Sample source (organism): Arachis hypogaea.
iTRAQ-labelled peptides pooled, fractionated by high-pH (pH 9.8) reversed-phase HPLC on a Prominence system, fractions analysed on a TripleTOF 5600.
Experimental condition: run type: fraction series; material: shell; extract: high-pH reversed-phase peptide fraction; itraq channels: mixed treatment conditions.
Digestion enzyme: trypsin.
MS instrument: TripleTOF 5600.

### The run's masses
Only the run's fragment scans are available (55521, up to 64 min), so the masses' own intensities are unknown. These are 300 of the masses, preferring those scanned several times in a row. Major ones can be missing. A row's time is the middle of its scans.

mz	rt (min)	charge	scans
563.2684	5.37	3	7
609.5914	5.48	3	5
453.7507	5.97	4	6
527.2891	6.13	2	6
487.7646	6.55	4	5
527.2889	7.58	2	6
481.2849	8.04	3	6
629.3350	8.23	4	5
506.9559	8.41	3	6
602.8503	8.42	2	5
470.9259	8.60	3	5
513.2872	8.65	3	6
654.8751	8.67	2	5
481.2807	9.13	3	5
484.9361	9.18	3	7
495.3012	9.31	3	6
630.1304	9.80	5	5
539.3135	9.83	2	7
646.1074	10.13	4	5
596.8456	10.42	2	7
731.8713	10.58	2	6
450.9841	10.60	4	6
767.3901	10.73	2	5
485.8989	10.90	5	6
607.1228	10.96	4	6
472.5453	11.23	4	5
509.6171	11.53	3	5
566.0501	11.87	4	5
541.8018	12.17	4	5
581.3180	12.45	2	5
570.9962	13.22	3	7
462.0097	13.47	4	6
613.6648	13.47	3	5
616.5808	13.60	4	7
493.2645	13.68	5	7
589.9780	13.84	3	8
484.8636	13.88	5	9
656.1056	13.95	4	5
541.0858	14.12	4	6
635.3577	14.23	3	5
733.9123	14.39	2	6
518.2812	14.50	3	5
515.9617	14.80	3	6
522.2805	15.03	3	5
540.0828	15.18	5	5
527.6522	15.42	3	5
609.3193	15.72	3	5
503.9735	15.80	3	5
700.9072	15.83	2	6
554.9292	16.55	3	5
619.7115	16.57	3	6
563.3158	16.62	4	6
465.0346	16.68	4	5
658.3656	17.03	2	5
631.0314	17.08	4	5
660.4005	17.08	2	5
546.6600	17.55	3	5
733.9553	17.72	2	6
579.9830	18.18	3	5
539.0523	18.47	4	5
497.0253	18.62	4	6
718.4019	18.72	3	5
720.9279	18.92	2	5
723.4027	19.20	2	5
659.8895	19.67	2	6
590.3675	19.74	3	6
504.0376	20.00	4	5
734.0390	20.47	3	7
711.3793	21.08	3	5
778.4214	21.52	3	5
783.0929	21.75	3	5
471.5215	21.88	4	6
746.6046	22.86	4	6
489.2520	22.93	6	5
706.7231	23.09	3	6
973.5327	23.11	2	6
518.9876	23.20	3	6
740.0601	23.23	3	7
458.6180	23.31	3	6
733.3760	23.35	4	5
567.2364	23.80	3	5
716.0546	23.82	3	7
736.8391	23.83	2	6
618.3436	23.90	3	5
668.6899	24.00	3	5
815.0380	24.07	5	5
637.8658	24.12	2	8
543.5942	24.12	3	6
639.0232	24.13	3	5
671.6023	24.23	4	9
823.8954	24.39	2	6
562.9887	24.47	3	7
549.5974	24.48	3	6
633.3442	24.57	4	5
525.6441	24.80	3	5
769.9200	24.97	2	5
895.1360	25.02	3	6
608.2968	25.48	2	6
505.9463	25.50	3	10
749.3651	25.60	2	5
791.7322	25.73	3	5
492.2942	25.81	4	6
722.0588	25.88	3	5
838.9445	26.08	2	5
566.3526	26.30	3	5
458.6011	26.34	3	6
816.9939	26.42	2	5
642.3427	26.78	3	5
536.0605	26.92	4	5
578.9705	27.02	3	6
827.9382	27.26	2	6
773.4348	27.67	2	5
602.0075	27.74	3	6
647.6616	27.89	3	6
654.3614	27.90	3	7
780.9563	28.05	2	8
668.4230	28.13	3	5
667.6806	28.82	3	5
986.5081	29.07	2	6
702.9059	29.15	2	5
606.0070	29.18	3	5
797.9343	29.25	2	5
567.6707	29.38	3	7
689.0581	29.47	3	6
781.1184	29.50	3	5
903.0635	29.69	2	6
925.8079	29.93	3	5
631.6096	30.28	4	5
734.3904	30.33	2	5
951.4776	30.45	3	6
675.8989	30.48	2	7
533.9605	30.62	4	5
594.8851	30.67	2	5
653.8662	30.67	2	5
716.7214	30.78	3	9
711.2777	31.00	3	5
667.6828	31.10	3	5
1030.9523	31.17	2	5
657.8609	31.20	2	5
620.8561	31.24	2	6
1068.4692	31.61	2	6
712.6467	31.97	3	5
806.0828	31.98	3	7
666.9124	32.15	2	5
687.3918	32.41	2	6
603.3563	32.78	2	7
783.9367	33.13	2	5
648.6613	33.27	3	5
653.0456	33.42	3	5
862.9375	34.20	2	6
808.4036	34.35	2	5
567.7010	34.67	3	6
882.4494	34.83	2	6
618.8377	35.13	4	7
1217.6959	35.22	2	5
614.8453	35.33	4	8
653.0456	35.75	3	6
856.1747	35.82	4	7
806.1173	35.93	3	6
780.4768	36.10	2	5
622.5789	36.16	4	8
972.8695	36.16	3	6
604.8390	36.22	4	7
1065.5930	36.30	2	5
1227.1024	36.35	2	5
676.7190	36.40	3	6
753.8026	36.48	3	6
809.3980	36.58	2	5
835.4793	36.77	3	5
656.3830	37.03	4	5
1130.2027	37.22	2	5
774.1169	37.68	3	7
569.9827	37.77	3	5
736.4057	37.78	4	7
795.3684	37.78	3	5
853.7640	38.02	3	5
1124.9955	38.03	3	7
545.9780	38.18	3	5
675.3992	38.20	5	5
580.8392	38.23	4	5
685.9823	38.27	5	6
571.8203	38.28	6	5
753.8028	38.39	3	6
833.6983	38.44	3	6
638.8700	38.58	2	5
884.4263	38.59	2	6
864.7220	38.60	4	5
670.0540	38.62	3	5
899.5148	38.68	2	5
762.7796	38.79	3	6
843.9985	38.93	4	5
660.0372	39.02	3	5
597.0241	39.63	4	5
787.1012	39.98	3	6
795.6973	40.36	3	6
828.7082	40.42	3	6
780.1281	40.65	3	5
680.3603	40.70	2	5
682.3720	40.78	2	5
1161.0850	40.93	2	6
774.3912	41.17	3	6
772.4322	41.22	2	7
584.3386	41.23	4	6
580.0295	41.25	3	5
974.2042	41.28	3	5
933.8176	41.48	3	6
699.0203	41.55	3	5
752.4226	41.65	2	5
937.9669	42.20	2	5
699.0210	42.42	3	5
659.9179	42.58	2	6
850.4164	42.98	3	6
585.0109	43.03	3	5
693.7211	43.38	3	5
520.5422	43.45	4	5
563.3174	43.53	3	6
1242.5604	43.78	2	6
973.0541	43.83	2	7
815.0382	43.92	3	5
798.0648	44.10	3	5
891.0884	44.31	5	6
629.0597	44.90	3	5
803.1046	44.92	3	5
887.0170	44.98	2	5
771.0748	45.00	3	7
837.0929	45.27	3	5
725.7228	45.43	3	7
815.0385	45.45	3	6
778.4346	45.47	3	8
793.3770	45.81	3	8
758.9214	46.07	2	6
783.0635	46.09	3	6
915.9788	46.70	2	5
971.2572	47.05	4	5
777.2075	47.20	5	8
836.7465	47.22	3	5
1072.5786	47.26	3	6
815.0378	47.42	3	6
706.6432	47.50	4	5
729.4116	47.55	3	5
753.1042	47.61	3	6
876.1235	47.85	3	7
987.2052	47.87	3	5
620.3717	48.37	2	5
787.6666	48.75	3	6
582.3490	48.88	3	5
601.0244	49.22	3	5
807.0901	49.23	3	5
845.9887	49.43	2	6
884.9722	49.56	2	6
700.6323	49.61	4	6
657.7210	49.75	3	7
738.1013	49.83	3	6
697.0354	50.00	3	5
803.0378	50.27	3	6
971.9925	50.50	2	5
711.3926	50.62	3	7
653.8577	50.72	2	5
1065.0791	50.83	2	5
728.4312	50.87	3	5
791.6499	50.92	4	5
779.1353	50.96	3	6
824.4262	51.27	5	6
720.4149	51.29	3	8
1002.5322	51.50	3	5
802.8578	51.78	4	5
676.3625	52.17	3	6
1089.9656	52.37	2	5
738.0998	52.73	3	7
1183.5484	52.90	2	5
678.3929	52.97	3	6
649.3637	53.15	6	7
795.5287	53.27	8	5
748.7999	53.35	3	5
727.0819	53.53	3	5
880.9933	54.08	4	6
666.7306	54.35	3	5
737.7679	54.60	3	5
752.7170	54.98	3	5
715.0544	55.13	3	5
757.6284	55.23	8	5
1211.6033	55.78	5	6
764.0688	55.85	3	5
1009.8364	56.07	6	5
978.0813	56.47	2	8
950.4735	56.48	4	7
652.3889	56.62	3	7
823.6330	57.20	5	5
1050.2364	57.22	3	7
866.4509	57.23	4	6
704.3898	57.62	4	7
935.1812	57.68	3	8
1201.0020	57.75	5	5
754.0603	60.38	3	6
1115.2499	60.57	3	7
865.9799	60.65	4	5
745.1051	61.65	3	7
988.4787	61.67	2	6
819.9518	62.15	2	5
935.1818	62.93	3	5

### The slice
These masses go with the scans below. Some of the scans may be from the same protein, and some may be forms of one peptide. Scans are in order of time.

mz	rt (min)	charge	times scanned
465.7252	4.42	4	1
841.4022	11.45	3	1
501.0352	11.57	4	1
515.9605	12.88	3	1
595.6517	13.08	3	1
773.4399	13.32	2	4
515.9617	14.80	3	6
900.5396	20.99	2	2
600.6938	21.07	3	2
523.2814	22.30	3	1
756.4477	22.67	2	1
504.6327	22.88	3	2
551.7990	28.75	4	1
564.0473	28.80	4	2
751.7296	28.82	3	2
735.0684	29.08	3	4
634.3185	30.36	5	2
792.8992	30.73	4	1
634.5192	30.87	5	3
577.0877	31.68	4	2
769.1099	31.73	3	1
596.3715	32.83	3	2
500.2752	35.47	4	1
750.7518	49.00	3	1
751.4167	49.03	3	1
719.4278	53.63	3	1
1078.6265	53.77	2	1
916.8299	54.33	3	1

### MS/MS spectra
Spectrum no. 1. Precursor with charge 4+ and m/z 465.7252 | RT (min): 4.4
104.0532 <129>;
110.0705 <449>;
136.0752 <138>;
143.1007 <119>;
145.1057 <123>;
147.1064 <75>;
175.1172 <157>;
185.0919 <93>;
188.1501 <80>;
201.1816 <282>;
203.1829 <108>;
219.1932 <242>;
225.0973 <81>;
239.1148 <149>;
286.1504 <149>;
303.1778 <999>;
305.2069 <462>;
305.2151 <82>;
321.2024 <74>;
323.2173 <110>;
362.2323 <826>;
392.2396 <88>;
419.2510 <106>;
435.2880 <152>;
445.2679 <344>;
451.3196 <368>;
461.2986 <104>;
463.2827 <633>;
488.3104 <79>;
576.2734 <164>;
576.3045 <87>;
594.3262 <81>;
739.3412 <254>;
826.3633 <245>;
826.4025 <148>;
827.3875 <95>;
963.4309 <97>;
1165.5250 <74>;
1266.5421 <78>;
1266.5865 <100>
Matched peaks: 175.1172 y(1) +R, 303.1778 y(2) +Q, 576.2734 y(5) +TGD, 739.3412 y(6) +Y, 826.3633 y(7) +S, 963.4309 y(8) +H, 1165.5250 y(10) +TT, 1266.5865 y(11) +T, 362.2323 b(1) +(+304.21)-G, 463.2827 b(2) +T, 594.3262 b(3) +M, 286.1504 y(2)-NH3, 445.2679 b(2)-H2O, 576.3045 b(3)-H2O, 435.2880 a(2), 225.0973 HS internal, 239.1148 TH internal, 104.0532 Imm-M, 110.0705 Imm-H, 136.0752 Imm-Y, 305.2151 whole tag
Sequences that fit:
  (+304.21)-GTMTTTHSYTGDQR - 0.99
Protein: Glyceraldehyde-3-phosphate dehydrogenase (Ahy_A07g034900, A0A445CD15)

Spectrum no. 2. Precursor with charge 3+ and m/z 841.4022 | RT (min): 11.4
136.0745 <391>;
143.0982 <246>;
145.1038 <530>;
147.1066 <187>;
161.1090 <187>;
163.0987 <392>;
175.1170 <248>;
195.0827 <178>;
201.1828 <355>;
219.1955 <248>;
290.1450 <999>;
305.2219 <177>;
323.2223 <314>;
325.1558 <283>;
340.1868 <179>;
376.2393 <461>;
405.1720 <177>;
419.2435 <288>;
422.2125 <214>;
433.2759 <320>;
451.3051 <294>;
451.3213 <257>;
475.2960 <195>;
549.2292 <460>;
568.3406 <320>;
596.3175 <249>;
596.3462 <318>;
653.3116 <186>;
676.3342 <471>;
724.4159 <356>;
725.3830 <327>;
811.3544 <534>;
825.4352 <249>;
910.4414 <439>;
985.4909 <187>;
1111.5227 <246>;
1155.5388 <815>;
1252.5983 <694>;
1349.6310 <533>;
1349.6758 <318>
Matched peaks: 175.1170 y(1) +R, 290.1450 y(2) +D, 405.1720 y(3) +N(+0.98), 549.2292 y(5) +SG, 811.3544 y(7) +YV, 910.4414 y(8) +V, 1155.5388 y(11) +GST, 1252.5983 y(12) +P, 1349.6310 y(13) +P, 433.2759 b(2) +(+304.21)-AG, 596.3462 b(3) +Y, 825.4352 b(5) +QT, 985.4909 b(6) +C(+57.02), 568.3406 a(3), 136.0745 Imm-Y
Sequences that fit:
  (+304.21)-AGYQTC(+57.02)STPPGSTVYVSGN(+0.98)DR - 0.98
Protein: Basic blue protein (Ahy_B02g059689, A0A445AH51)

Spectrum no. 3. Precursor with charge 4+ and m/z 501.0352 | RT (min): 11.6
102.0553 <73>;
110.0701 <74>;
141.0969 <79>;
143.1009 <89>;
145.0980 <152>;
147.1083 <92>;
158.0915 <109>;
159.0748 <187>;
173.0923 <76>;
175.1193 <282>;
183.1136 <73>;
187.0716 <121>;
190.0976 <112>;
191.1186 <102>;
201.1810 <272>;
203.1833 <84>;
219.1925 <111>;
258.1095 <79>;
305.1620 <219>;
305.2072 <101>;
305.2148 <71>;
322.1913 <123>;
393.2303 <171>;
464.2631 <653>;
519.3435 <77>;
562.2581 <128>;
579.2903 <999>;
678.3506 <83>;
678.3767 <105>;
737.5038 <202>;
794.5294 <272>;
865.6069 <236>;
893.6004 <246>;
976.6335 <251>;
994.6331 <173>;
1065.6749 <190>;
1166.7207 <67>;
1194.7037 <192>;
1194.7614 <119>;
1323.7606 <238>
Matched peaks: 175.1193 y(1) +R, 322.1913 y(2) +F, 393.2303 y(3) +A, 464.2631 y(4) +A, 579.2903 y(5) +N(+0.98), 678.3506 y(6) +V, 737.5038 b(1) +(+304.21)-K(+304.21), 794.5294 b(2) +G, 893.6004 b(3) +V, 994.6331 b(4) +T, 1065.6749 b(5) +A, 1323.7606 b(7) +EE, 158.0915 y(1)-NH3, 305.1620 y(2)-NH3, 562.2581 y(5)-NH3, 976.6335 b(4)-H2O, 865.6069 a(3), 145.0980 TA-CO internal, 159.0748 N(+0.98)A-CO internal, 173.0923 TA internal, 187.0716 N(+0.98)A internal, 258.1095 N(+0.98)AA internal, 102.0553 Imm-E
Sequences that fit:
  (+304.21)-K(+304.21)GVTAEEVN(+0.98)AAFR - 0.98
Protein: Glyceraldehyde-3-phosphate dehydrogenase (Ahy_A07g034900, A0A445CD15)

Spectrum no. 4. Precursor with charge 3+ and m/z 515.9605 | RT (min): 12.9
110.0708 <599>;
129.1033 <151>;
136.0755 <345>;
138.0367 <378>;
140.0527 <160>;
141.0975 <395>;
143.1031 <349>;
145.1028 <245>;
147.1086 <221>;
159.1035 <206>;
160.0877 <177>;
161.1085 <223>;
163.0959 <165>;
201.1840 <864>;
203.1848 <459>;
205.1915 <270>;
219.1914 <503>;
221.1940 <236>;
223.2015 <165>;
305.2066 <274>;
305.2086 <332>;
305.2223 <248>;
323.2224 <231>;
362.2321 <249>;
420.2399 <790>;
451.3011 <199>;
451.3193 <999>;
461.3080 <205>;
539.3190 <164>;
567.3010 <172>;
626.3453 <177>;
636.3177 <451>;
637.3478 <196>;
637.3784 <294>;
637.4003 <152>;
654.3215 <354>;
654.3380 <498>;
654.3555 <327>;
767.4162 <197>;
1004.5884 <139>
Matched peaks: 451.3193 y(1) +K(+304.21), 637.3784 y(3) +GE, 420.2399 b(1) +(+304.21)-D, 567.3010 b(2) +F, 654.3380 b(3) +S, 767.4162 b(4) +I, 636.3177 b(3)-H2O, 539.3190 a(2), 626.3453 a(3), 305.2086 whole tag
Sequences that fit:
  (+304.21)-DFSIAAGEK(+304.21) - 0.99
Protein: Plastocyanin (Ahy_B07g088157, A0A444YDW8)

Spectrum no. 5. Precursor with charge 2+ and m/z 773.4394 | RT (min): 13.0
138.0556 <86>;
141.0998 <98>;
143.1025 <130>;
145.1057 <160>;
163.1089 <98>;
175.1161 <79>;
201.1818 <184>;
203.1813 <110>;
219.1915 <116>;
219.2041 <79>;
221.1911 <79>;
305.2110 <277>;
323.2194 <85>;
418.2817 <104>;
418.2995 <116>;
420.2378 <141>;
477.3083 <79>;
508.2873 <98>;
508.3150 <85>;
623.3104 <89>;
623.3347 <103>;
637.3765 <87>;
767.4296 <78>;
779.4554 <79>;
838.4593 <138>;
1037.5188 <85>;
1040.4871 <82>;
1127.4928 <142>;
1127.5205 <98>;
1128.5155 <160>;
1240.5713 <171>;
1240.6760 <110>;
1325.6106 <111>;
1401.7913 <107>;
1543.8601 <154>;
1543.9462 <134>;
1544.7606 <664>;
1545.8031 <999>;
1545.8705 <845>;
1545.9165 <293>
Same neutral mass as scan 4, at another charge and at about the same time. The peaks in common include that scan's b(1), b(4) and y(3).
Matched peaks: 637.3765 y(3) +GEK(+304.21), 779.4554 y(5) +AA, 420.2378 b(1) +(+304.21)-D, 767.4296 b(4) +FSI, 838.4593 b(5) +A, 1545.8705 precursor, 305.2110 whole tag
Sequences that fit:
  (+304.21)-DFSIAAGEK(+304.21) - 0.90
Protein: Plastocyanin (Ahy_B07g088157, A0A444YDW8)

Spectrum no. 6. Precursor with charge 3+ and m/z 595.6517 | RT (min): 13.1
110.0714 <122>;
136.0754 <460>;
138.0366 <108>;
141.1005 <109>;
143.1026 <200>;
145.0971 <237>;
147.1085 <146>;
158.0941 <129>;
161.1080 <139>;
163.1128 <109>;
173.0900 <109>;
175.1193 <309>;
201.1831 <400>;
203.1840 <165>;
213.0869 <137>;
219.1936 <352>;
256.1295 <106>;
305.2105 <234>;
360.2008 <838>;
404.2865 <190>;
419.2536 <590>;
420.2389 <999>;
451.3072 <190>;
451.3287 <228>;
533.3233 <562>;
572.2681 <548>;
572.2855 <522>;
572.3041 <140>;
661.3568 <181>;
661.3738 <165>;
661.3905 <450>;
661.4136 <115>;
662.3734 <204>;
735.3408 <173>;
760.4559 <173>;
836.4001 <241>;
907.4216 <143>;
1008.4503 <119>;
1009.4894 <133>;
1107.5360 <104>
Matched peaks: no assignments
Sequences that fit: unidentified

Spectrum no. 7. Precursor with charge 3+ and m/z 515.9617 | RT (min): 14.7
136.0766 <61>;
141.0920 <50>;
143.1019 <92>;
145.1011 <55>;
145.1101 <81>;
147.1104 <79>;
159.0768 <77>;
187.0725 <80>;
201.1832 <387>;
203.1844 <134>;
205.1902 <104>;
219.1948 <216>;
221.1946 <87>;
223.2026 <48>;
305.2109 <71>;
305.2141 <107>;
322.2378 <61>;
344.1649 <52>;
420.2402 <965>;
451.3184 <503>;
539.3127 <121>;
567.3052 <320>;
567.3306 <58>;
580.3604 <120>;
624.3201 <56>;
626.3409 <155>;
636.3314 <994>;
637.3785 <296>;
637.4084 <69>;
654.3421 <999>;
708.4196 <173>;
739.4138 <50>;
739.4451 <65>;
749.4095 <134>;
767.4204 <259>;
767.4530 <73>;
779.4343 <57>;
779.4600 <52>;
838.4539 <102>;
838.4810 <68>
Same neutral mass as scan 5, in a different charge state, but 2 min later. The peaks in common include that scan's b(1), b(4), b(5), y(3) and y(5).
Matched peaks: 451.3184 y(1) +K(+304.21), 580.3604 y(2) +E, 637.3785 y(3) +G, 708.4196 y(4) +A, 779.4600 y(5) +A, 420.2402 b(1) +(+304.21)-D, 567.3052 b(2) +F, 654.3421 b(3) +S, 767.4204 b(4) +I, 838.4539 b(5) +A, 636.3314 b(3)-H2O, 749.4095 b(4)-H2O, 539.3127 a(2), 626.3409 a(3), 159.0768 GE-CO internal, 187.0725 GE internal, 305.2141 whole tag
Sequences that fit:
  (+304.21)-DFSIAAGEK(+304.21) - 0.99
Protein: Plastocyanin (Ahy_B07g088157, A0A444YDW8)

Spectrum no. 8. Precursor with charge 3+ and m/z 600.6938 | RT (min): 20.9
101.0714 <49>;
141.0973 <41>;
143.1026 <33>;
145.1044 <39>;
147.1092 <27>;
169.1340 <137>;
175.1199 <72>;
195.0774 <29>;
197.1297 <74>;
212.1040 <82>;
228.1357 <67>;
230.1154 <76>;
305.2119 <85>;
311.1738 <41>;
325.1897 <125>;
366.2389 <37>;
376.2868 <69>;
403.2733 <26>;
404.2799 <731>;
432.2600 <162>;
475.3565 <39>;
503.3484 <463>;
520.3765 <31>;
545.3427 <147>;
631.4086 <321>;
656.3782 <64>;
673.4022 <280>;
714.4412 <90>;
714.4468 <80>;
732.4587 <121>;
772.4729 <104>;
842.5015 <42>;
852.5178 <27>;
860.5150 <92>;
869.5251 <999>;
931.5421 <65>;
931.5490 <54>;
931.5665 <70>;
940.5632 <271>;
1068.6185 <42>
Matched peaks: 175.1199 y(1) +R, 432.2600 y(4) +GSL, 545.3427 y(5) +L, 673.4022 y(6) +Q, 772.4729 y(7) +V, 869.5251 y(8) +P, 940.5632 y(9) +A, 1068.6185 y(10) +Q, 404.2799 b(1) +(+304.21)-V, 503.3484 b(2) +V, 631.4086 b(3) +Q, 732.4587 b(4) +T, 860.5150 b(5) +Q, 931.5490 b(6) +A, 656.3782 y(6)-NH3, 714.4468 b(4)-H2O, 842.5015 b(5)-H2O, 376.2868 a(1), 475.3565 a(2), 169.1340 PV-CO internal, 197.1297 PV internal, 212.1040 QT-H2O internal, 228.1357 VQ internal, 230.1154 QT internal, 325.1897 PVQ internal, 101.0714 Imm-Q, 305.2119 whole tag
Sequences that fit:
  (+304.21)-VVQTQAPVQLGSLR - 0.99
Protein: NAD-dependent epimerase/dehydratase domain-containing protein (Ahy_A06g027525, A0A445CNY6)

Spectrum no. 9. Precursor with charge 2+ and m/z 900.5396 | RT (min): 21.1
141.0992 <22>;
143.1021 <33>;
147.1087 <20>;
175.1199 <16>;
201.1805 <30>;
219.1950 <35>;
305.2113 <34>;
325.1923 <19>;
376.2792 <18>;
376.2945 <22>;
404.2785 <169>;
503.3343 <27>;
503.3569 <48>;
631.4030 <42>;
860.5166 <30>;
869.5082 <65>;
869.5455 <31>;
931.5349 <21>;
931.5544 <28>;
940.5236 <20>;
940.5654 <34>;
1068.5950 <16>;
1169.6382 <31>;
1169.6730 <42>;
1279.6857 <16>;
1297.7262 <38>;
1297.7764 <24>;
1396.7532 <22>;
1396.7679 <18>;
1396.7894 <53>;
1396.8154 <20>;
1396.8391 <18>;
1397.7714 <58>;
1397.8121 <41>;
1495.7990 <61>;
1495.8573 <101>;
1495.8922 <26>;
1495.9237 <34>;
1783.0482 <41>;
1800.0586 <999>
Same neutral mass as scan 8, in a different charge state and at about the same time. Recurring here: that scan's b(2), b(3), b(5), b(6), y(1), y(8), y(9) and y(10).
Matched peaks: 175.1199 y(1) +R, 869.5082 y(8), 940.5654 y(9) +A, 1068.5950 y(10) +Q, 1169.6730 y(11) +T, 1297.7262 y(12) +Q, 1396.7894 y(13) +V, 404.2785 b(1) +(+304.21)-V, 503.3569 b(2) +V, 631.4030 b(3) +Q, 860.5166 b(5) +TQ, 931.5544 b(6) +A, 1495.8573 b(12)-NH3, 376.2792 a(1), 1800.0586 precursor, 305.2113 whole tag
Sequences that fit:
  (+304.21)-VVQTQAPVQLGSLR - 0.99
Protein: NAD-dependent epimerase/dehydratase domain-containing protein (Ahy_A06g027525, A0A445CNY6)

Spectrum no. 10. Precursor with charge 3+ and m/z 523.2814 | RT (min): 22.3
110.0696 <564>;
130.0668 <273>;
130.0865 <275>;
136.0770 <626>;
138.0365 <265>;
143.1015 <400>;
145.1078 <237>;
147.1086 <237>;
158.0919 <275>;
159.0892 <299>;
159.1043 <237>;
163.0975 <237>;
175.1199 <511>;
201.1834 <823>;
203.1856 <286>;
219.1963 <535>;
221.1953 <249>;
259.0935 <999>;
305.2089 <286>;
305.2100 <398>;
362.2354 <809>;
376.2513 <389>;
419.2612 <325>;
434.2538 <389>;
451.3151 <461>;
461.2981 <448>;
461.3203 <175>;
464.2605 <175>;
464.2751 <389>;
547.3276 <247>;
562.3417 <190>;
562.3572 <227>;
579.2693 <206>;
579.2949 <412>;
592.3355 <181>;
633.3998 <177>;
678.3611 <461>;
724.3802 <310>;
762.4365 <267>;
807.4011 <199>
Matched peaks: 175.1199 y(1) +R, 464.2605 y(4) +AAF, 362.2354 b(1) +(+304.21)-G, 461.2981 b(2) +V, 562.3572 b(3) +T, 633.3998 b(4) +A, 762.4365 b(5) +E, 158.0919 y(1)-NH3
Sequences that fit:
  (+304.21)-GVTAEEVNAAFR - 0.98
Protein: Glyceraldehyde-3-phosphate dehydrogenase (Ahy_A07g034900, A0A445CD15)

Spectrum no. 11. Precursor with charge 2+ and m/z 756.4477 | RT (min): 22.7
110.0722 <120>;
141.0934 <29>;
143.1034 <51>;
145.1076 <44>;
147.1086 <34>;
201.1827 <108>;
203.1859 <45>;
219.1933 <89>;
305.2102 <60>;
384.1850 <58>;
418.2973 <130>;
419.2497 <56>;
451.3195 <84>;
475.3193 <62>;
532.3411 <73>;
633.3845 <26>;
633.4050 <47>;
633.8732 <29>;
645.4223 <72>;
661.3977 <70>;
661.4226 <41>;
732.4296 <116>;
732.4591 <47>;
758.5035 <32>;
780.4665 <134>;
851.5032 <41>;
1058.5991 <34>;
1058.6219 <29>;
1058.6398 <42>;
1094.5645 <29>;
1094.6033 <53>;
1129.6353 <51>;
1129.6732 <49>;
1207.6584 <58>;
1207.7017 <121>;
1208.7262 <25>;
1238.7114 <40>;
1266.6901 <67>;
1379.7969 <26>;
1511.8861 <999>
Matched peaks: 451.3195 y(1) +K(+304.21), 780.4665 y(4) +PTM, 851.5032 y(5) +A, 1094.6033 y(7) +GW, 418.2973 b(1) +(+304.21)-L, 475.3193 b(2) +G, 661.3977 b(3) +W, 732.4296 b(4) +A, 633.4050 a(3), 1511.8861 precursor
Sequences that fit:
  (+304.21)-LGWAPTMK(+304.21) - 0.99
Protein: NAD-dependent epimerase/dehydratase domain-containing protein (Ahy_A06g027525, A0A445CNY6)

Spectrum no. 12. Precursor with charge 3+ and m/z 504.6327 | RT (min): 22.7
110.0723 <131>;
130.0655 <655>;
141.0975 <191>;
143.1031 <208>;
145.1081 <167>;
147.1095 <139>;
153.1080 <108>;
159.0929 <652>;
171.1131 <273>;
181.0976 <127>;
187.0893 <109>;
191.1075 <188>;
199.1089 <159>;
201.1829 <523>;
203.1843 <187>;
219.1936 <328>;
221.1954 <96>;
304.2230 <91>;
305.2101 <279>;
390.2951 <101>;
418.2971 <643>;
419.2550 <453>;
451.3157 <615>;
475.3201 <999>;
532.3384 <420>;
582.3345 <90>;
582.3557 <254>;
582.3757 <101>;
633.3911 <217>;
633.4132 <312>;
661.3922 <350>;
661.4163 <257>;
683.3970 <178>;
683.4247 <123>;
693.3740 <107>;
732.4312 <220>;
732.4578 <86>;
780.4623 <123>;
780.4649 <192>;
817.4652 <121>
Same neutral mass as scan 11, in a different charge state and at about the same time. Recurring here: scan 11's b(1), b(2), b(3), b(4), y(1) and y(4).
Matched peaks: 451.3157 y(1) +K(+304.21), 582.3557 y(2) +M, 683.3970 y(3) +T, 780.4623 y(4) +P, 418.2971 b(1) +(+304.21)-L, 475.3201 b(2) +G, 661.3922 b(3) +W, 732.4312 b(4) +A, 390.2951 a(1), 633.4132 a(3), 171.1131 PT-CO internal, 181.0976 PT-H2O internal, 199.1089 PT internal, 159.0929 Imm-W, 305.2101 whole tag
Sequences that fit:
  (+304.21)-LGWAPTMK(+304.21) - 0.99
Protein: NAD-dependent epimerase/dehydratase domain-containing protein (Ahy_A06g027525, A0A445CNY6)

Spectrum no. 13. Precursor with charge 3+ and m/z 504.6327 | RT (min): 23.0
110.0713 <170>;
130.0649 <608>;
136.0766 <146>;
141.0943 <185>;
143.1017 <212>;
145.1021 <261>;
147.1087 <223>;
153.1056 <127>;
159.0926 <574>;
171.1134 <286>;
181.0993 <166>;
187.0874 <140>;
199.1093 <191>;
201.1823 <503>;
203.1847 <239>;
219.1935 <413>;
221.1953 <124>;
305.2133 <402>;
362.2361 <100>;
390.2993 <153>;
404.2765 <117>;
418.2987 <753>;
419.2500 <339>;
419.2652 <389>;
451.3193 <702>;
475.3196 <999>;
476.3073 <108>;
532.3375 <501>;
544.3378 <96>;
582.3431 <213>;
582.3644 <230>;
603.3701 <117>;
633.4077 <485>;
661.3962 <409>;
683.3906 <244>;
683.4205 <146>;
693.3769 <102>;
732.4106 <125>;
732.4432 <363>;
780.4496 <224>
Same precursor as scan 12 and at about the same time. The peaks in common include that scan's b(1), b(2), b(3), b(4), y(1), y(2) and y(4).
Matched peaks: 451.3193 y(1) +K(+304.21), 582.3644 y(2) +M, 780.4496 y(4) +PT, 418.2987 b(1) +(+304.21)-L, 475.3196 b(2) +G, 661.3962 b(3) +W, 732.4432 b(4) +A, 390.2993 a(1), 633.4077 a(3), 171.1134 PT-CO internal, 181.0993 PT-H2O internal, 199.1093 PT internal, 159.0926 Imm-W, 305.2133 whole tag
Sequences that fit:
  (+304.21)-LGWAPTMK(+304.21) - 0.99
Protein: NAD-dependent epimerase/dehydratase domain-containing protein (Ahy_A06g027525, A0A445CNY6)

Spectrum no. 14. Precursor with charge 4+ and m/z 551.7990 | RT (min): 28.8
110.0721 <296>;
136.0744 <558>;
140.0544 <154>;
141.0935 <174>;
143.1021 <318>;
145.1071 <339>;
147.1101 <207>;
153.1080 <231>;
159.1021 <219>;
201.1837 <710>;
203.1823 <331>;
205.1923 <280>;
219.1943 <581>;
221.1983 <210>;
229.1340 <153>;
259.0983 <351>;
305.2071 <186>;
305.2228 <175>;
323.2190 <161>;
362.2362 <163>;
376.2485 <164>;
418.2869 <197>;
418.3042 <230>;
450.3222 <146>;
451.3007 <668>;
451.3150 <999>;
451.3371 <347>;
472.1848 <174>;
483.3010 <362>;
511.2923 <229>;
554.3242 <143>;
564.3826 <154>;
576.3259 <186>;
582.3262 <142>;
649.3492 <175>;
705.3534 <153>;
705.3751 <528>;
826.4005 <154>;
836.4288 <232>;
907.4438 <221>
Matched peaks: 451.3150 y(1) +K(+304.21), 376.2485 b(1) +(+304.21)-A, 576.3259 b(3) +EA, 705.3751 b(4) +E, 907.4438 b(6) +MA, 136.0744 Imm-Y
Sequences that fit:
  (+304.21)-AEAEMAQ(+0.98)VGAEYVVK(+304.21) - 0.35
  (+304.21)-AEAEMAQVGAEYVVK(+304.21) with an M+1 precursor - 0.25
The 1 Da shift has two readings: isotope or deamidation.
Protein: soluble epoxide hydrolase (Ahy_B06g080999, A0A444YJW9), if the peptide is right

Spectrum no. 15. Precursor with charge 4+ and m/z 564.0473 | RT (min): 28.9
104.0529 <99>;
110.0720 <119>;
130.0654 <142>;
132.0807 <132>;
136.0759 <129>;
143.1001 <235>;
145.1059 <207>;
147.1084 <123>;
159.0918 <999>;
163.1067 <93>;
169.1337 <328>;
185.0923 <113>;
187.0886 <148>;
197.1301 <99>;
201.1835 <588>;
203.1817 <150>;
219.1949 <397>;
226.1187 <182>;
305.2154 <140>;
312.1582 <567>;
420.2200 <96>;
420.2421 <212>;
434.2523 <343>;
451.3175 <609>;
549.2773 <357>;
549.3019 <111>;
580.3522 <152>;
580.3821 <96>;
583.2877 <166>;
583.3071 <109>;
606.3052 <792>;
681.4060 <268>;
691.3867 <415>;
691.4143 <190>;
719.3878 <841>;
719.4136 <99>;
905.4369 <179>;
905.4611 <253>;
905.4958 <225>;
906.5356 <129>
Matched peaks: 451.3175 y(1) +K(+304.21), 580.3522 y(2) +E, 681.4060 y(3) +T, 906.5356 y(5) +PQ, 434.2523 b(1) +(+304.21)-E, 549.2773 b(2) +D, 606.3052 b(3) +G, 719.3878 b(4) +L, 905.4611 b(5) +W, 691.3867 a(4), 226.1187 PQ internal, 104.0529 Imm-M, 159.0918 Imm-W
Sequences that fit:
  (+304.21)-EDGLWMPVDPQTEK(+304.21) - 0.99
Protein: Eukaryotic translation initiation factor 3 subunit B (Ahy_B10g104643, A0A444X619)

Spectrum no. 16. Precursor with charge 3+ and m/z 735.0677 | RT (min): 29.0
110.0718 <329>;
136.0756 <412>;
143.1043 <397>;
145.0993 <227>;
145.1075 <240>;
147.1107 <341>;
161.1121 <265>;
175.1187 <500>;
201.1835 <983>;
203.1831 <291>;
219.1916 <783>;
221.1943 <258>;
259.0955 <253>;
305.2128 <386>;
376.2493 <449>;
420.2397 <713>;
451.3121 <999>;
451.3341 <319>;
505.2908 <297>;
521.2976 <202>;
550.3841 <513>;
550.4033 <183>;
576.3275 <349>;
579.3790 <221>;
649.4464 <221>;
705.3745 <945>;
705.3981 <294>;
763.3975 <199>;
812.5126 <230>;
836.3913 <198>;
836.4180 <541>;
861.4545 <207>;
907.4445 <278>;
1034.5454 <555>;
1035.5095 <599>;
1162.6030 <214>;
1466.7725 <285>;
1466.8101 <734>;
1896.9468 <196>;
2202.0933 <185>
Matched peaks: 451.3121 y(1) +K(+304.21), 550.3841 y(2) +V, 649.4464 y(3) +V, 812.5126 y(4) +Y, 376.2493 b(1) +(+304.21)-A, 505.2908 b(2) +E, 576.3275 b(3) +A, 705.3745 b(4) +E, 836.4180 b(5) +M, 907.4445 b(6) +A, 1035.5095 b(7) +Q, 136.0756 Imm-Y, 305.2128 whole tag
Sequences that fit:
  (+304.21)-AEAEMAQVGAEYVVK(+304.21) - 0.99
Protein: soluble epoxide hydrolase (Ahy_B06g080999, A0A444YJW9)

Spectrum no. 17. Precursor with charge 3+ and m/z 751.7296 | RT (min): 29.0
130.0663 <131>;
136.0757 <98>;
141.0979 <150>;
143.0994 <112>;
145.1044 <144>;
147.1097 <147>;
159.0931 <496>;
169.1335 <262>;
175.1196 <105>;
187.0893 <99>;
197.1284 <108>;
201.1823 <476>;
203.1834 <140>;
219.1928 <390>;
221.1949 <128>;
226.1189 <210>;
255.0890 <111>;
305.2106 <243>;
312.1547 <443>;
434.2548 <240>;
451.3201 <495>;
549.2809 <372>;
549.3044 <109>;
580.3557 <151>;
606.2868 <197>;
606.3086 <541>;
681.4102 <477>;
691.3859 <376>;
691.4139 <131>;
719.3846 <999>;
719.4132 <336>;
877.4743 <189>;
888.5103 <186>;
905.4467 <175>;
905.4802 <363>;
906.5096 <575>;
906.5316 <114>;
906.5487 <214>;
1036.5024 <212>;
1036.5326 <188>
Same neutral mass as scan 15, in a different charge state and at about the same time. Shared peaks include that scan's b(1), b(2), b(3), b(4), b(5), y(1), y(2) and y(3).
Matched peaks: 451.3201 y(1) +K(+304.21), 580.3557 y(2) +E, 681.4102 y(3) +T, 906.5096 y(5) +PQ, 434.2548 b(1) +(+304.21)-E, 549.2809 b(2) +D, 606.3086 b(3) +G, 719.3846 b(4) +L, 905.4802 b(5) +W, 1036.5024 b(6) +M, 888.5103 y(5)-H2O, 877.4743 a(5), 169.1335 PV-CO internal, 197.1284 PV internal, 226.1189 PQ internal, 312.1547 PVD internal, 159.0931 Imm-W, 305.2106 whole tag
Sequences that fit:
  (+304.21)-EDGLWMPVDPQTEK(+304.21) - 0.99
Protein: Eukaryotic translation initiation factor 3 subunit B (Ahy_B10g104643, A0A444X619)

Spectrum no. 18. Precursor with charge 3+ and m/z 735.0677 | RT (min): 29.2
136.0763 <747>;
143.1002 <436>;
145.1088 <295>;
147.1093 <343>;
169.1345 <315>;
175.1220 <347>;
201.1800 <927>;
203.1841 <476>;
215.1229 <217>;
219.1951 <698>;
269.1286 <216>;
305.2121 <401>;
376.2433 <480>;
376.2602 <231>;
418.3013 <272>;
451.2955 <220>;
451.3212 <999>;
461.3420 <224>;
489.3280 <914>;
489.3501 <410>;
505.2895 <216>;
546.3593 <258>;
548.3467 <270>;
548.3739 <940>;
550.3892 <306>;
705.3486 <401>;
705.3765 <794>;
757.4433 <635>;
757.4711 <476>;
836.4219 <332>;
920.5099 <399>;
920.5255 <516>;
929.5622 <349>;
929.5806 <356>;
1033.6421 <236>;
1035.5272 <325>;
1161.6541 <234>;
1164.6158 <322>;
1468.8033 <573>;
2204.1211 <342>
Same precursor as scan 16 and at about the same time. The peaks in common include that scan's b(1), b(2), b(4), b(5), b(7), y(1) and y(2).
Matched peaks: 451.3212 y(1) +K(+304.21), 550.3892 y(2) +V, 376.2433 b(1) +(+304.21)-A, 505.2895 b(2) +E, 705.3765 b(4) +AE, 836.4219 b(5) +M, 1035.5272 b(7) +AQ, 548.3467 a(3), 136.0763 Imm-Y, 305.2121 whole tag
Sequences that fit:
  (+304.21)-AEAEMAQVGAEYVVK(+304.21) - 0.99
Protein: soluble epoxide hydrolase (Ahy_B06g080999, A0A444YJW9)

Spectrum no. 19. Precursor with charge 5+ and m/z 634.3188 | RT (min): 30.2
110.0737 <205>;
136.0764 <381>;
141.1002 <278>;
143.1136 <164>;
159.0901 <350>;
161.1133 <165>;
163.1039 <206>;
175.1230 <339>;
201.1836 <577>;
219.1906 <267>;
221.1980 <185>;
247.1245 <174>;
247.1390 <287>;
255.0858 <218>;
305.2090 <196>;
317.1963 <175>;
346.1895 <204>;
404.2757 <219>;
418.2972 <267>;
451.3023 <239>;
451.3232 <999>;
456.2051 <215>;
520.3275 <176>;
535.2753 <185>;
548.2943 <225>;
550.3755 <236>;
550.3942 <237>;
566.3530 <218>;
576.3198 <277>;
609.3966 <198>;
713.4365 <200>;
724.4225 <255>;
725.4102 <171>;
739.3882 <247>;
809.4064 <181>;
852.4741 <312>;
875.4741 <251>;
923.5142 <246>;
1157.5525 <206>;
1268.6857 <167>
Matched peaks: 451.3232 y(1) +K(+304.21), 609.3966 y(3) +AS, 724.4225 y(4) +D, 809.4064 b(5), 1157.5525 b(8) +PHN, 110.0737 Imm-H
Sequences that fit:
  (+304.21)-N(+0.98)NAGFPHNVVFDEDEIPSGVDASK(+304.21) - 0.35
  (+304.21)-NN(+0.98)AGFPHNVVFDEDEIPSGVDASK(+304.21) - 0.15
  (+304.21)-NNAGFPHN(+0.98)VVFDEDEIPSGVDASK(+304.21) - 0.05
These differ only in where the modification sits.
Protein: Plastocyanin (Ahy_B07g088157, A0A444YDW8), if the peptide is right

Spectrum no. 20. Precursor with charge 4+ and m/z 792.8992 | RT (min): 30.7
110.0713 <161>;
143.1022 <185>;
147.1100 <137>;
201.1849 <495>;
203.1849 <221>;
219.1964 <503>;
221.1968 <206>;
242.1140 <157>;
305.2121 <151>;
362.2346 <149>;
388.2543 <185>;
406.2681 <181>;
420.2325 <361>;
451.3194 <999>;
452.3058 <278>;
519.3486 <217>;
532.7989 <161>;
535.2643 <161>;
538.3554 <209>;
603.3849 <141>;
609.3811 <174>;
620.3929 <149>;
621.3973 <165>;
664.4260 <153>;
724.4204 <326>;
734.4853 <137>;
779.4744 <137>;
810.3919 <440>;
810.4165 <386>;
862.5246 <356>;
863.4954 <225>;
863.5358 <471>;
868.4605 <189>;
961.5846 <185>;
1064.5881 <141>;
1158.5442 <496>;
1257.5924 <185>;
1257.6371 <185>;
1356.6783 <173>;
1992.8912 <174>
Matched peaks: 451.3194 y(1) +K(+304.21), 538.3554 y(2) +S, 609.3811 y(3) +A, 724.4204 y(4) +D, 1064.5881 y(8), 532.7989 y(8)(2+), 420.2325 b(1) +(+304.21)-N(+0.98), 535.2643 b(2) +N(+0.98), 810.3919 b(5) +AGF, 1158.5442 b(8) +PHN, 1257.6371 b(9) +V, 1356.6783 b(10) +V, 242.1140 PSG internal, 110.0713 Imm-H, 305.2121 whole tag
Sequences that fit:
  (+304.21)-N(+0.98)N(+0.98)AGFPHNVVFDEDEIPSGVDASK(+304.21) - 0.90
Protein: Plastocyanin (Ahy_B07g088157, A0A444YDW8)

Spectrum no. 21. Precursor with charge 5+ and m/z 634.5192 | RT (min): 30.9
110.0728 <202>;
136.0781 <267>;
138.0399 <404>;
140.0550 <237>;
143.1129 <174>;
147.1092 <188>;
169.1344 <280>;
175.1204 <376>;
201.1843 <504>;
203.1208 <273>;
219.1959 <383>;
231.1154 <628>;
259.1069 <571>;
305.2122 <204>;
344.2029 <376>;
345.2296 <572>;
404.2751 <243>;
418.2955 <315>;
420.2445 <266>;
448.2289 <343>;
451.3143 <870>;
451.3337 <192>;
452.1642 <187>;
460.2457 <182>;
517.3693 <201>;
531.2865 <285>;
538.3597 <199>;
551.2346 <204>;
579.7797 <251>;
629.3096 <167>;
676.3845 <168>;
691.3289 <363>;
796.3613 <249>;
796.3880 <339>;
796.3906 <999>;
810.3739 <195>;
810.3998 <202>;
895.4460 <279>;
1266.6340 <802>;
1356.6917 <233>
The same neutral mass as scan 20, at another charge and at about the same time. The peaks in common include scan 20's b(5), b(10), y(1) and y(2).
Matched peaks: 451.3143 y(1) +K(+304.21), 538.3597 y(2) +S, 420.2445 b(1) +(+304.21)-N(+0.98), 810.3998 b(5), 579.7797 b(8)(2+) +PHN, 629.3096 b(9)(2+) +V, 1356.6917 b(10) +V, 110.0728 Imm-H, 305.2122 whole tag
Sequences that fit:
  (+304.21)-N(+0.98)N(+0.98)AGFPHNVVFDEDEIPSGVDASK(+304.21) - 0.80
Protein: Plastocyanin (Ahy_B07g088157, A0A444YDW8), if the peptide is right

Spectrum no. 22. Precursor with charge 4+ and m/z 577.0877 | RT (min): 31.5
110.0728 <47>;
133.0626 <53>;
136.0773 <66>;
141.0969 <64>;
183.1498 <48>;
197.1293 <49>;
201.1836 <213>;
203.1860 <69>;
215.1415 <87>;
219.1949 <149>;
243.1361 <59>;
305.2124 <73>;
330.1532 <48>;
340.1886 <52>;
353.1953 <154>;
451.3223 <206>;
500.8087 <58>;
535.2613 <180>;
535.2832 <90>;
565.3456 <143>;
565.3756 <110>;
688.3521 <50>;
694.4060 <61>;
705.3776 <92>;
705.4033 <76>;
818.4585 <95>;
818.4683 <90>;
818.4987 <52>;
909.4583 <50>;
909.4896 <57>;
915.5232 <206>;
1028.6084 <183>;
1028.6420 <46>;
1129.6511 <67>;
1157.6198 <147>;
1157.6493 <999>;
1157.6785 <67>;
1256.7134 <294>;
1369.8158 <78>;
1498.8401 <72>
Matched peaks: 451.3223 y(1) +K(+304.21), 694.4060 y(3) +EN, 705.3776 b(3) +(+304.21)-ERD, 353.1953 b(3)(2+), 818.4683 b(4) +I, 915.5232 b(5) +P, 1028.6084 b(6) +I, 1157.6493 b(7) +E, 1256.7134 b(8) +V, 1369.8158 b(9) +L, 1498.8401 b(10) +E, 688.3521 b(3)-NH3, 1129.6511 a(7), 215.1415 IE-CO internal, 243.1361 IE internal, 340.1886 PIE internal, 305.2124 whole tag
Sequences that fit:
  (+304.21)-ERDIPIEVLELENK(+304.21) - 0.99
Protein: Eukaryotic translation initiation factor 3 subunit B (Ahy_B10g104643, A0A444X619)

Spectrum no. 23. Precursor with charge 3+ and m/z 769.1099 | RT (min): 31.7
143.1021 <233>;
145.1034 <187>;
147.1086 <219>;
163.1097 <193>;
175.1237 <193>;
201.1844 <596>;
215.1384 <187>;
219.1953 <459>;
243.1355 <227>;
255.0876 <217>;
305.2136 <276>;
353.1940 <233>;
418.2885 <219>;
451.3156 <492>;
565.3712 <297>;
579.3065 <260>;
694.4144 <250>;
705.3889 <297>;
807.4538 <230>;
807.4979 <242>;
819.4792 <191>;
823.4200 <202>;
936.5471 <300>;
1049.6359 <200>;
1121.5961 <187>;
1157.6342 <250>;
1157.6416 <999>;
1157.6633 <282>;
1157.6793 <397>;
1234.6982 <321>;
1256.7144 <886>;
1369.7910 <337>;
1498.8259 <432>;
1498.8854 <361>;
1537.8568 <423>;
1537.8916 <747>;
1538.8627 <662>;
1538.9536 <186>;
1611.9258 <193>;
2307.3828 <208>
The same neutral mass as scan 22, in a different charge state and at about the same time. The peaks in common include scan 22's b(3), b(3)(2+), b(7), b(8), b(9), b(10), y(1) and y(3).
Matched peaks: 451.3156 y(1) +K(+304.21), 565.3712 y(2) +N, 694.4144 y(3) +E, 807.4979 y(4) +L, 936.5471 y(5) +E, 705.3889 b(3) +(+304.21)-ERD, 353.1940 b(3)(2+), 1157.6416 b(7), 1256.7144 b(8) +V, 1369.7910 b(9) +L, 1498.8259 b(10) +E, 1611.9258 b(11) +L, 305.2136 whole tag
Sequences that fit:
  (+304.21)-ERDIPIEVLELENK(+304.21) - 0.99
Protein: Eukaryotic translation initiation factor 3 subunit B (Ahy_B10g104643, A0A444X619)

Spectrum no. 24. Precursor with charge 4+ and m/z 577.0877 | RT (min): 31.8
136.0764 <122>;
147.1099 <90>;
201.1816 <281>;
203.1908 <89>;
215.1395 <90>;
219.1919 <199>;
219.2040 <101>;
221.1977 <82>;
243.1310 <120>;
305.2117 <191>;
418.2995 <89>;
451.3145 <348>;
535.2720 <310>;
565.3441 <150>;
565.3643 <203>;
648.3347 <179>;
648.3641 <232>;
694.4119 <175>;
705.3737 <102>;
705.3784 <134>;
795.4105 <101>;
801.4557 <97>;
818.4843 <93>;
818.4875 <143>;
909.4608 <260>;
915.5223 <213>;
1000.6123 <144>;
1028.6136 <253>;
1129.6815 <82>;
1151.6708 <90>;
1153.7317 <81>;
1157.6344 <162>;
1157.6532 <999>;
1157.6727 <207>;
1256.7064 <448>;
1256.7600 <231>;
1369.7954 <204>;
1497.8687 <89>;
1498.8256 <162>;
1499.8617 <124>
Same precursor as scan 22 and at about the same time. The peaks in common include that scan's b(5), b(6), b(7), b(8), b(9), b(10), y(1) and y(3).
Matched peaks: 451.3145 y(1) +K(+304.21), 565.3643 y(2) +N, 694.4119 y(3) +E, 705.3784 b(3) +(+304.21)-ERD, 915.5223 b(5) +IP, 1028.6136 b(6) +I, 1157.6532 b(7) +E, 1256.7064 b(8) +V, 1369.7954 b(9) +L, 1498.8256 b(10) +E, 801.4557 b(4)-NH3, 1000.6123 a(6), 305.2117 whole tag
Sequences that fit:
  (+304.21)-ERDIPIEVLELENK(+304.21) - 0.99
Protein: Eukaryotic translation initiation factor 3 subunit B (Ahy_B10g104643, A0A444X619)

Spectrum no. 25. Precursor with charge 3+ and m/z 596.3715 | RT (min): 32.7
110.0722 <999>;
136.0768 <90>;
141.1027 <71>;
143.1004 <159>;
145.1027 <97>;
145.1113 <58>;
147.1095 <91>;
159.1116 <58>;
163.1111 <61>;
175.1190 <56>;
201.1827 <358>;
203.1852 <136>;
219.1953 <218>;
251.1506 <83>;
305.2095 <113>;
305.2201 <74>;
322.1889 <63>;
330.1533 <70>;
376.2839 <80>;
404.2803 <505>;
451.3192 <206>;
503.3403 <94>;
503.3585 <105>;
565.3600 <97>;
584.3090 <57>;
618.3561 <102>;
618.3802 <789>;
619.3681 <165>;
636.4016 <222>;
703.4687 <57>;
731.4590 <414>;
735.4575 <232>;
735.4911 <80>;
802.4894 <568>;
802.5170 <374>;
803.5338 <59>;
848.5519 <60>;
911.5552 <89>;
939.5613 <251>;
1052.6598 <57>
Matched peaks: 451.3192 y(1) +K(+304.21), 565.3600 y(2) +N, 636.4016 y(3) +A, 735.4575 y(4) +V, 848.5519 y(5) +L, 404.2803 b(1) +(+304.21)-V, 503.3585 b(2) +V, 618.3802 b(3) +D, 731.4590 b(4) +L, 802.4894 b(5) +A, 939.5613 b(6) +H, 1052.6598 b(7) +L, 619.3681 y(3)-NH3, 376.2839 a(1), 703.4687 a(4), 251.1506 HL internal, 322.1889 LAH internal, 110.0722 Imm-H
Sequences that fit:
  (+304.21)-VVDLAHLVANK(+304.21) - 0.99
Protein: Glyceraldehyde-3-phosphate dehydrogenase (Ahy_A07g034900, A0A445CD15)

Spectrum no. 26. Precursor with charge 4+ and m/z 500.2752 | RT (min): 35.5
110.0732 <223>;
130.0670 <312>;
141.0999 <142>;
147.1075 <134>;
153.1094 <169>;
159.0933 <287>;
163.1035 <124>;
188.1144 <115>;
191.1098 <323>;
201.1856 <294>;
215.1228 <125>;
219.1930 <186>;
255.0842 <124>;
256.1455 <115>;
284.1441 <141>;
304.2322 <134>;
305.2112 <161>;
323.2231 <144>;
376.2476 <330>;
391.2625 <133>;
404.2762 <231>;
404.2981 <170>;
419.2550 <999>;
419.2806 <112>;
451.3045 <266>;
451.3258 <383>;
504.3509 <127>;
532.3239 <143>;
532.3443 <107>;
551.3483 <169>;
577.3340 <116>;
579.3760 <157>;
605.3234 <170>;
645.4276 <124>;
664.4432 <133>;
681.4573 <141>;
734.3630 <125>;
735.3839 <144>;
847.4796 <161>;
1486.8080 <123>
Matched peaks: 451.3258 y(1) +K(+304.21), 579.3760 y(3) +GA, 419.2550 b(1) +(+304.21)-N, 605.3234 b(2) +W, 734.3630 b(3) +E, 391.2625 a(1), 577.3340 a(2), 159.0933 Imm-W, 305.2112 whole tag
Sequences that fit:
  (+304.21)-NWELMAPWSGAK(+304.21) - 0.90
Protein: soluble epoxide hydrolase (Ahy_B06g080999, A0A444YJW9)

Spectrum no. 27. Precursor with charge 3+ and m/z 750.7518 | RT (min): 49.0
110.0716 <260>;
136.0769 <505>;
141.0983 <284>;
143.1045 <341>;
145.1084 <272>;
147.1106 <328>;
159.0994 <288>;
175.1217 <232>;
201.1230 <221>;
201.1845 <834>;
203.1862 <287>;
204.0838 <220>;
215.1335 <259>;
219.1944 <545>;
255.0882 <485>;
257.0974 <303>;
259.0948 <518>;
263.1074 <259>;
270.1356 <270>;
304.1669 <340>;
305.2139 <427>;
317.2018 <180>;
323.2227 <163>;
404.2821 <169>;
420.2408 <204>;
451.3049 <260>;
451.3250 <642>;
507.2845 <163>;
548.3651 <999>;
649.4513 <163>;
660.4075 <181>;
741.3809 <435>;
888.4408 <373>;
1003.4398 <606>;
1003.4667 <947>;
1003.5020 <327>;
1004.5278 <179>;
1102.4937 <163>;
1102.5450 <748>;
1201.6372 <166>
Matched peaks: 451.3250 y(1) +K(+304.21), 548.3651 y(2) +P, 420.2408 b(1) +(+304.21)-D, 741.3809 b(4) +SSF, 888.4408 b(5) +F, 1003.4667 b(6) +D, 1102.5450 b(7) +V, 305.2139 whole tag
Sequences that fit:
  (+304.21)-DSSFFDVVASQLTPK(+304.21) with an M+1 precursor - 0.98
Protein: Glyceraldehyde-3-phosphate dehydrogenase (Ahy_A07g034900, A0A445CD15)

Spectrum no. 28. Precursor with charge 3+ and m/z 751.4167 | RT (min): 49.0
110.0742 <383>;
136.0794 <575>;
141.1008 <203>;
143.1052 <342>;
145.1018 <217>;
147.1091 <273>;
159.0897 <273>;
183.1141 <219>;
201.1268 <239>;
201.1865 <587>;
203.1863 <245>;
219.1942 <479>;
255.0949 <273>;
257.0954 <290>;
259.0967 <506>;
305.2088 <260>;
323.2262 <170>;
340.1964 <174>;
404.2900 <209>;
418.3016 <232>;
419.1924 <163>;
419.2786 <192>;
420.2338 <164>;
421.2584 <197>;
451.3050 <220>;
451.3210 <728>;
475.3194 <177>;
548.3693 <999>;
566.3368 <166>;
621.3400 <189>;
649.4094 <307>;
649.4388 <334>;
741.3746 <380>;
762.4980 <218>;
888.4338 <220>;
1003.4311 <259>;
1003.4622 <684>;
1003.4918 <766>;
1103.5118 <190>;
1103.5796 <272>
Matched peaks: 451.3210 y(1) +K(+304.21), 548.3693 y(2) +P, 649.4094 y(3) +T, 762.4980 y(4) +L, 420.2338 b(1) +(+304.21)-D, 741.3746 b(4) +SSF, 888.4338 b(5) +F, 1003.4622 b(6) +D, 305.2088 whole tag
Sequences that fit:
  (+304.21)-DSSFFDVVASQLTPK(+304.21) with an M+3 precursor - 0.95
Protein: Glyceraldehyde-3-phosphate dehydrogenase (Ahy_A07g034900, A0A445CD15)

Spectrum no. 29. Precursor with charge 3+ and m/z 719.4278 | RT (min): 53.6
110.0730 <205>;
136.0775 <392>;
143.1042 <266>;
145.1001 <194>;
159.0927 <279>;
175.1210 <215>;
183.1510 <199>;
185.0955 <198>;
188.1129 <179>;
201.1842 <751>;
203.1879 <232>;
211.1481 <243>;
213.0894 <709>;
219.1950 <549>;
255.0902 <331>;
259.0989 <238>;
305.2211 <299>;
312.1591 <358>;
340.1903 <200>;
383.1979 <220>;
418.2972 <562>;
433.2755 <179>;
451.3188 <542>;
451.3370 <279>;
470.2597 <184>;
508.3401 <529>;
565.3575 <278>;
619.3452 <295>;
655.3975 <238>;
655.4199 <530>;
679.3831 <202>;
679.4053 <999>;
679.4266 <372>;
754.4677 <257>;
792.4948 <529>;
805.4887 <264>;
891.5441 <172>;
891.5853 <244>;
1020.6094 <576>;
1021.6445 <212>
Matched peaks: 451.3188 y(1) +K(+304.21), 508.3401 y(2) +G, 655.3975 y(3) +F, 754.4677 y(4) +V, 418.2972 b(1) +(+304.21)-L, 565.3575 b(2) +F, 679.4053 b(3) +N, 792.4948 b(4) +I, 891.5441 b(5) +V, 1020.6094 b(6) +E
Sequences that fit:
  (+304.21)-LFNIVEPDVAVFGK(+304.21) - 0.99
Protein: Pantoate--beta-alanine ligase (Ahy_A07g036886, A0A445CH88)

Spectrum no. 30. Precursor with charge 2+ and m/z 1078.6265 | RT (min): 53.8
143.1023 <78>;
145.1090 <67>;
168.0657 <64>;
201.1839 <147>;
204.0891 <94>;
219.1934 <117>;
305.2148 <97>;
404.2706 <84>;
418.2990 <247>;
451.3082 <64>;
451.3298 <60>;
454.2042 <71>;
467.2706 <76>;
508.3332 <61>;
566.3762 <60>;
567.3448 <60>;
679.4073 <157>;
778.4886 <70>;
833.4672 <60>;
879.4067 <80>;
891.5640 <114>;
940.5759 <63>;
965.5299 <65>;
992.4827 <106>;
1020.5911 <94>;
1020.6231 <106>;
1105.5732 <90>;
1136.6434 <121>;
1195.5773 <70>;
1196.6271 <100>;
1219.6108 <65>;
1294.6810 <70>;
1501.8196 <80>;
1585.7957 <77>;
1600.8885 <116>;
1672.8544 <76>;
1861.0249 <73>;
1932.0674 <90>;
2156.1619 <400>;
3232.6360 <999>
The same neutral mass as scan 29, at another charge and at about the same time. The peaks in common include that scan's b(1), b(3), b(5), b(6), y(1) and y(2).
Matched peaks: 451.3082 y(1) +K(+304.21), 508.3332 y(2) +G, 1136.6434 y(8), 418.2990 b(1) +(+304.21)-L, 679.4073 b(3) +FN, 891.5640 b(5) +IV, 1020.5911 b(6) +E, 1501.8196 b(11)
Sequences that fit:
  (+304.21)-LFNIVEPDVAVFGK(+304.21) - 0.90
Protein: Pantoate--beta-alanine ligase (Ahy_A07g036886, A0A445CH88)

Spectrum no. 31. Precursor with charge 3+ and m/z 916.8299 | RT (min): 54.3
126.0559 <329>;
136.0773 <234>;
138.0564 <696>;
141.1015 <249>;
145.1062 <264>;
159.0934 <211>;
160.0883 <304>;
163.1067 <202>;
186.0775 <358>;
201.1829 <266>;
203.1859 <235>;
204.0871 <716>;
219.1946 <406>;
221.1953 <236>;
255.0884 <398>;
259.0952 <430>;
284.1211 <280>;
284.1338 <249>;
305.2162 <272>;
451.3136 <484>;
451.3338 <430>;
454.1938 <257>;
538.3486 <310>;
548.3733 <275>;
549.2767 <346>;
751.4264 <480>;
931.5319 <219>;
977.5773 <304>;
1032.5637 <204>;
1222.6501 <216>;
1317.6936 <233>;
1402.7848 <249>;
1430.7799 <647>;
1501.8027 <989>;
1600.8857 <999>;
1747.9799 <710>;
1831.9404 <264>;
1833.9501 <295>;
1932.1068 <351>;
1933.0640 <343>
Matched peaks: 159.0934 Imm-W
Sequences that fit:
  (+304.21)-MPERNVVSWNTIITALARC(+57.02)GR - 0.25
  (+304.21)-Q(+0.98)DLPSWLTQQDLAYFVSK(+304.21) - 0.15
More than one sequence is compatible with the scan.

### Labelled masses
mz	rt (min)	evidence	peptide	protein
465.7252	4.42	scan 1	(+304.21)-GTMTTTHSYTGDQR	Glyceraldehyde-3-phosphate dehydrogenase (A0A445CD15)
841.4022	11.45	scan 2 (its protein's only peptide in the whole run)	(+304.21)-AGYQTC(+57.02)STPPGSTVYVSGN(+0.98)DR	Basic blue protein (A0A445AH51) (rests on one peptide)
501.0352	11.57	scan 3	(+304.21)-K(+304.21)GVTAEEVN(+0.98)AAFR	Glyceraldehyde-3-phosphate dehydrogenase (A0A445CD15)
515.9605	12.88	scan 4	(+304.21)-DFSIAAGEK(+304.21)	Plastocyanin (A0A444YDW8)
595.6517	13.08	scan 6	no label	-
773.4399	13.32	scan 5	(+304.21)-DFSIAAGEK(+304.21)	Plastocyanin (A0A444YDW8)
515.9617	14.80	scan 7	(+304.21)-DFSIAAGEK(+304.21)	Plastocyanin (A0A444YDW8)
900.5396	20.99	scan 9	(+304.21)-VVQTQAPVQLGSLR	NAD-dependent epimerase/dehydratase domain-containing protein (A0A445CNY6)
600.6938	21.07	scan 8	(+304.21)-VVQTQAPVQLGSLR	NAD-dependent epimerase/dehydratase domain-containing protein (A0A445CNY6)
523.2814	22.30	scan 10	(+304.21)-GVTAEEVNAAFR	Glyceraldehyde-3-phosphate dehydrogenase (A0A445CD15)
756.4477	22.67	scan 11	(+304.21)-LGWAPTMK(+304.21)	NAD-dependent epimerase/dehydratase domain-containing protein (A0A445CNY6)
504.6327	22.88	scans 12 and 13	(+304.21)-LGWAPTMK(+304.21)	NAD-dependent epimerase/dehydratase domain-containing protein (A0A445CNY6)
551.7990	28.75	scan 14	(+304.21)-AEAEMAQ(+0.98)VGAEYVVK(+304.21) (only a guess)	soluble epoxide hydrolase (A0A444YJW9), if the peptide is right
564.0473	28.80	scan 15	(+304.21)-EDGLWMPVDPQTEK(+304.21)	Eukaryotic translation initiation factor 3 subunit B (A0A444X619)
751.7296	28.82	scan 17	(+304.21)-EDGLWMPVDPQTEK(+304.21)	Eukaryotic translation initiation factor 3 subunit B (A0A444X619)
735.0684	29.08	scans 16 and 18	(+304.21)-AEAEMAQVGAEYVVK(+304.21)	soluble epoxide hydrolase (A0A444YJW9)
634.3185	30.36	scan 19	(+304.21)-N(+0.98)NAGFPHNVVFDEDEIPSGVDASK(+304.21) (only a guess)	Plastocyanin (A0A444YDW8), if the peptide is right
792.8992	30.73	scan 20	(+304.21)-N(+0.98)N(+0.98)AGFPHNVVFDEDEIPSGVDASK(+304.21)	Plastocyanin (A0A444YDW8)
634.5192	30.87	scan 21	(+304.21)-N(+0.98)N(+0.98)AGFPHNVVFDEDEIPSGVDASK(+304.21) (uncertain)	Plastocyanin (A0A444YDW8), if the peptide is right
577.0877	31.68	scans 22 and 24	(+304.21)-ERDIPIEVLELENK(+304.21)	Eukaryotic translation initiation factor 3 subunit B (A0A444X619)
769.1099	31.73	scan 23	(+304.21)-ERDIPIEVLELENK(+304.21)	Eukaryotic translation initiation factor 3 subunit B (A0A444X619)
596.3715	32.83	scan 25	(+304.21)-VVDLAHLVANK(+304.21)	Glyceraldehyde-3-phosphate dehydrogenase (A0A445CD15)
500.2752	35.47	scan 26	(+304.21)-NWELMAPWSGAK(+304.21)	soluble epoxide hydrolase (A0A444YJW9)
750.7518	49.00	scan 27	(+304.21)-DSSFFDVVASQLTPK(+304.21) with an M+1 precursor	Glyceraldehyde-3-phosphate dehydrogenase (A0A445CD15)
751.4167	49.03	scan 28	(+304.21)-DSSFFDVVASQLTPK(+304.21) with an M+3 precursor	Glyceraldehyde-3-phosphate dehydrogenase (A0A445CD15)
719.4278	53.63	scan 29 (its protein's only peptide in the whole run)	(+304.21)-LFNIVEPDVAVFGK(+304.21)	Pantoate--beta-alanine ligase (A0A445CH88) (rests on one peptide)
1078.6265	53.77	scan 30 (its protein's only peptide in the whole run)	(+304.21)-LFNIVEPDVAVFGK(+304.21)	Pantoate--beta-alanine ligase (A0A445CH88) (rests on one peptide)
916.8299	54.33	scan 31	(+304.21)-MPERNVVSWNTIITALARC(+57.02)GR (only a guess)	-

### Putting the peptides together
- Scans 1, 3, 10, 25, 27 and 28: 5 peptides of Glyceraldehyde-3-phosphate dehydrogenase (Ahy_A07g034900, A0A445CD15). These scans cover residues 57-71, 260-273, 338-350 and 411-421 of its 452 residues.
- Scans 4, 5, 7 and 20: 2 peptides of Plastocyanin (Ahy_B07g088157, A0A444YDW8). These scans cover residues 89-97 and 102-125 of its 170 residues. Scans 19 and 21 may belong here too.
- Scans 8, 9, 11, 12 and 13: 2 peptides of NAD-dependent epimerase/dehydratase domain-containing protein (Ahy_A06g027525, A0A445CNY6). These scans cover residues 316-323 and 357-370 of its 376 residues.
- Scans 15, 17, 22, 23 and 24: 2 peptides of Eukaryotic translation initiation factor 3 subunit B (Ahy_B10g104643, A0A444X619). These scans cover residues 94-107 and 450-463 of its 717 residues.
- Scans 16, 18 and 26: 2 peptides of soluble epoxide hydrolase (Ahy_B06g080999, A0A444YJW9). These scans cover residues 486-500 and 564-575 of its 644 residues. Scan 14 may belong here too.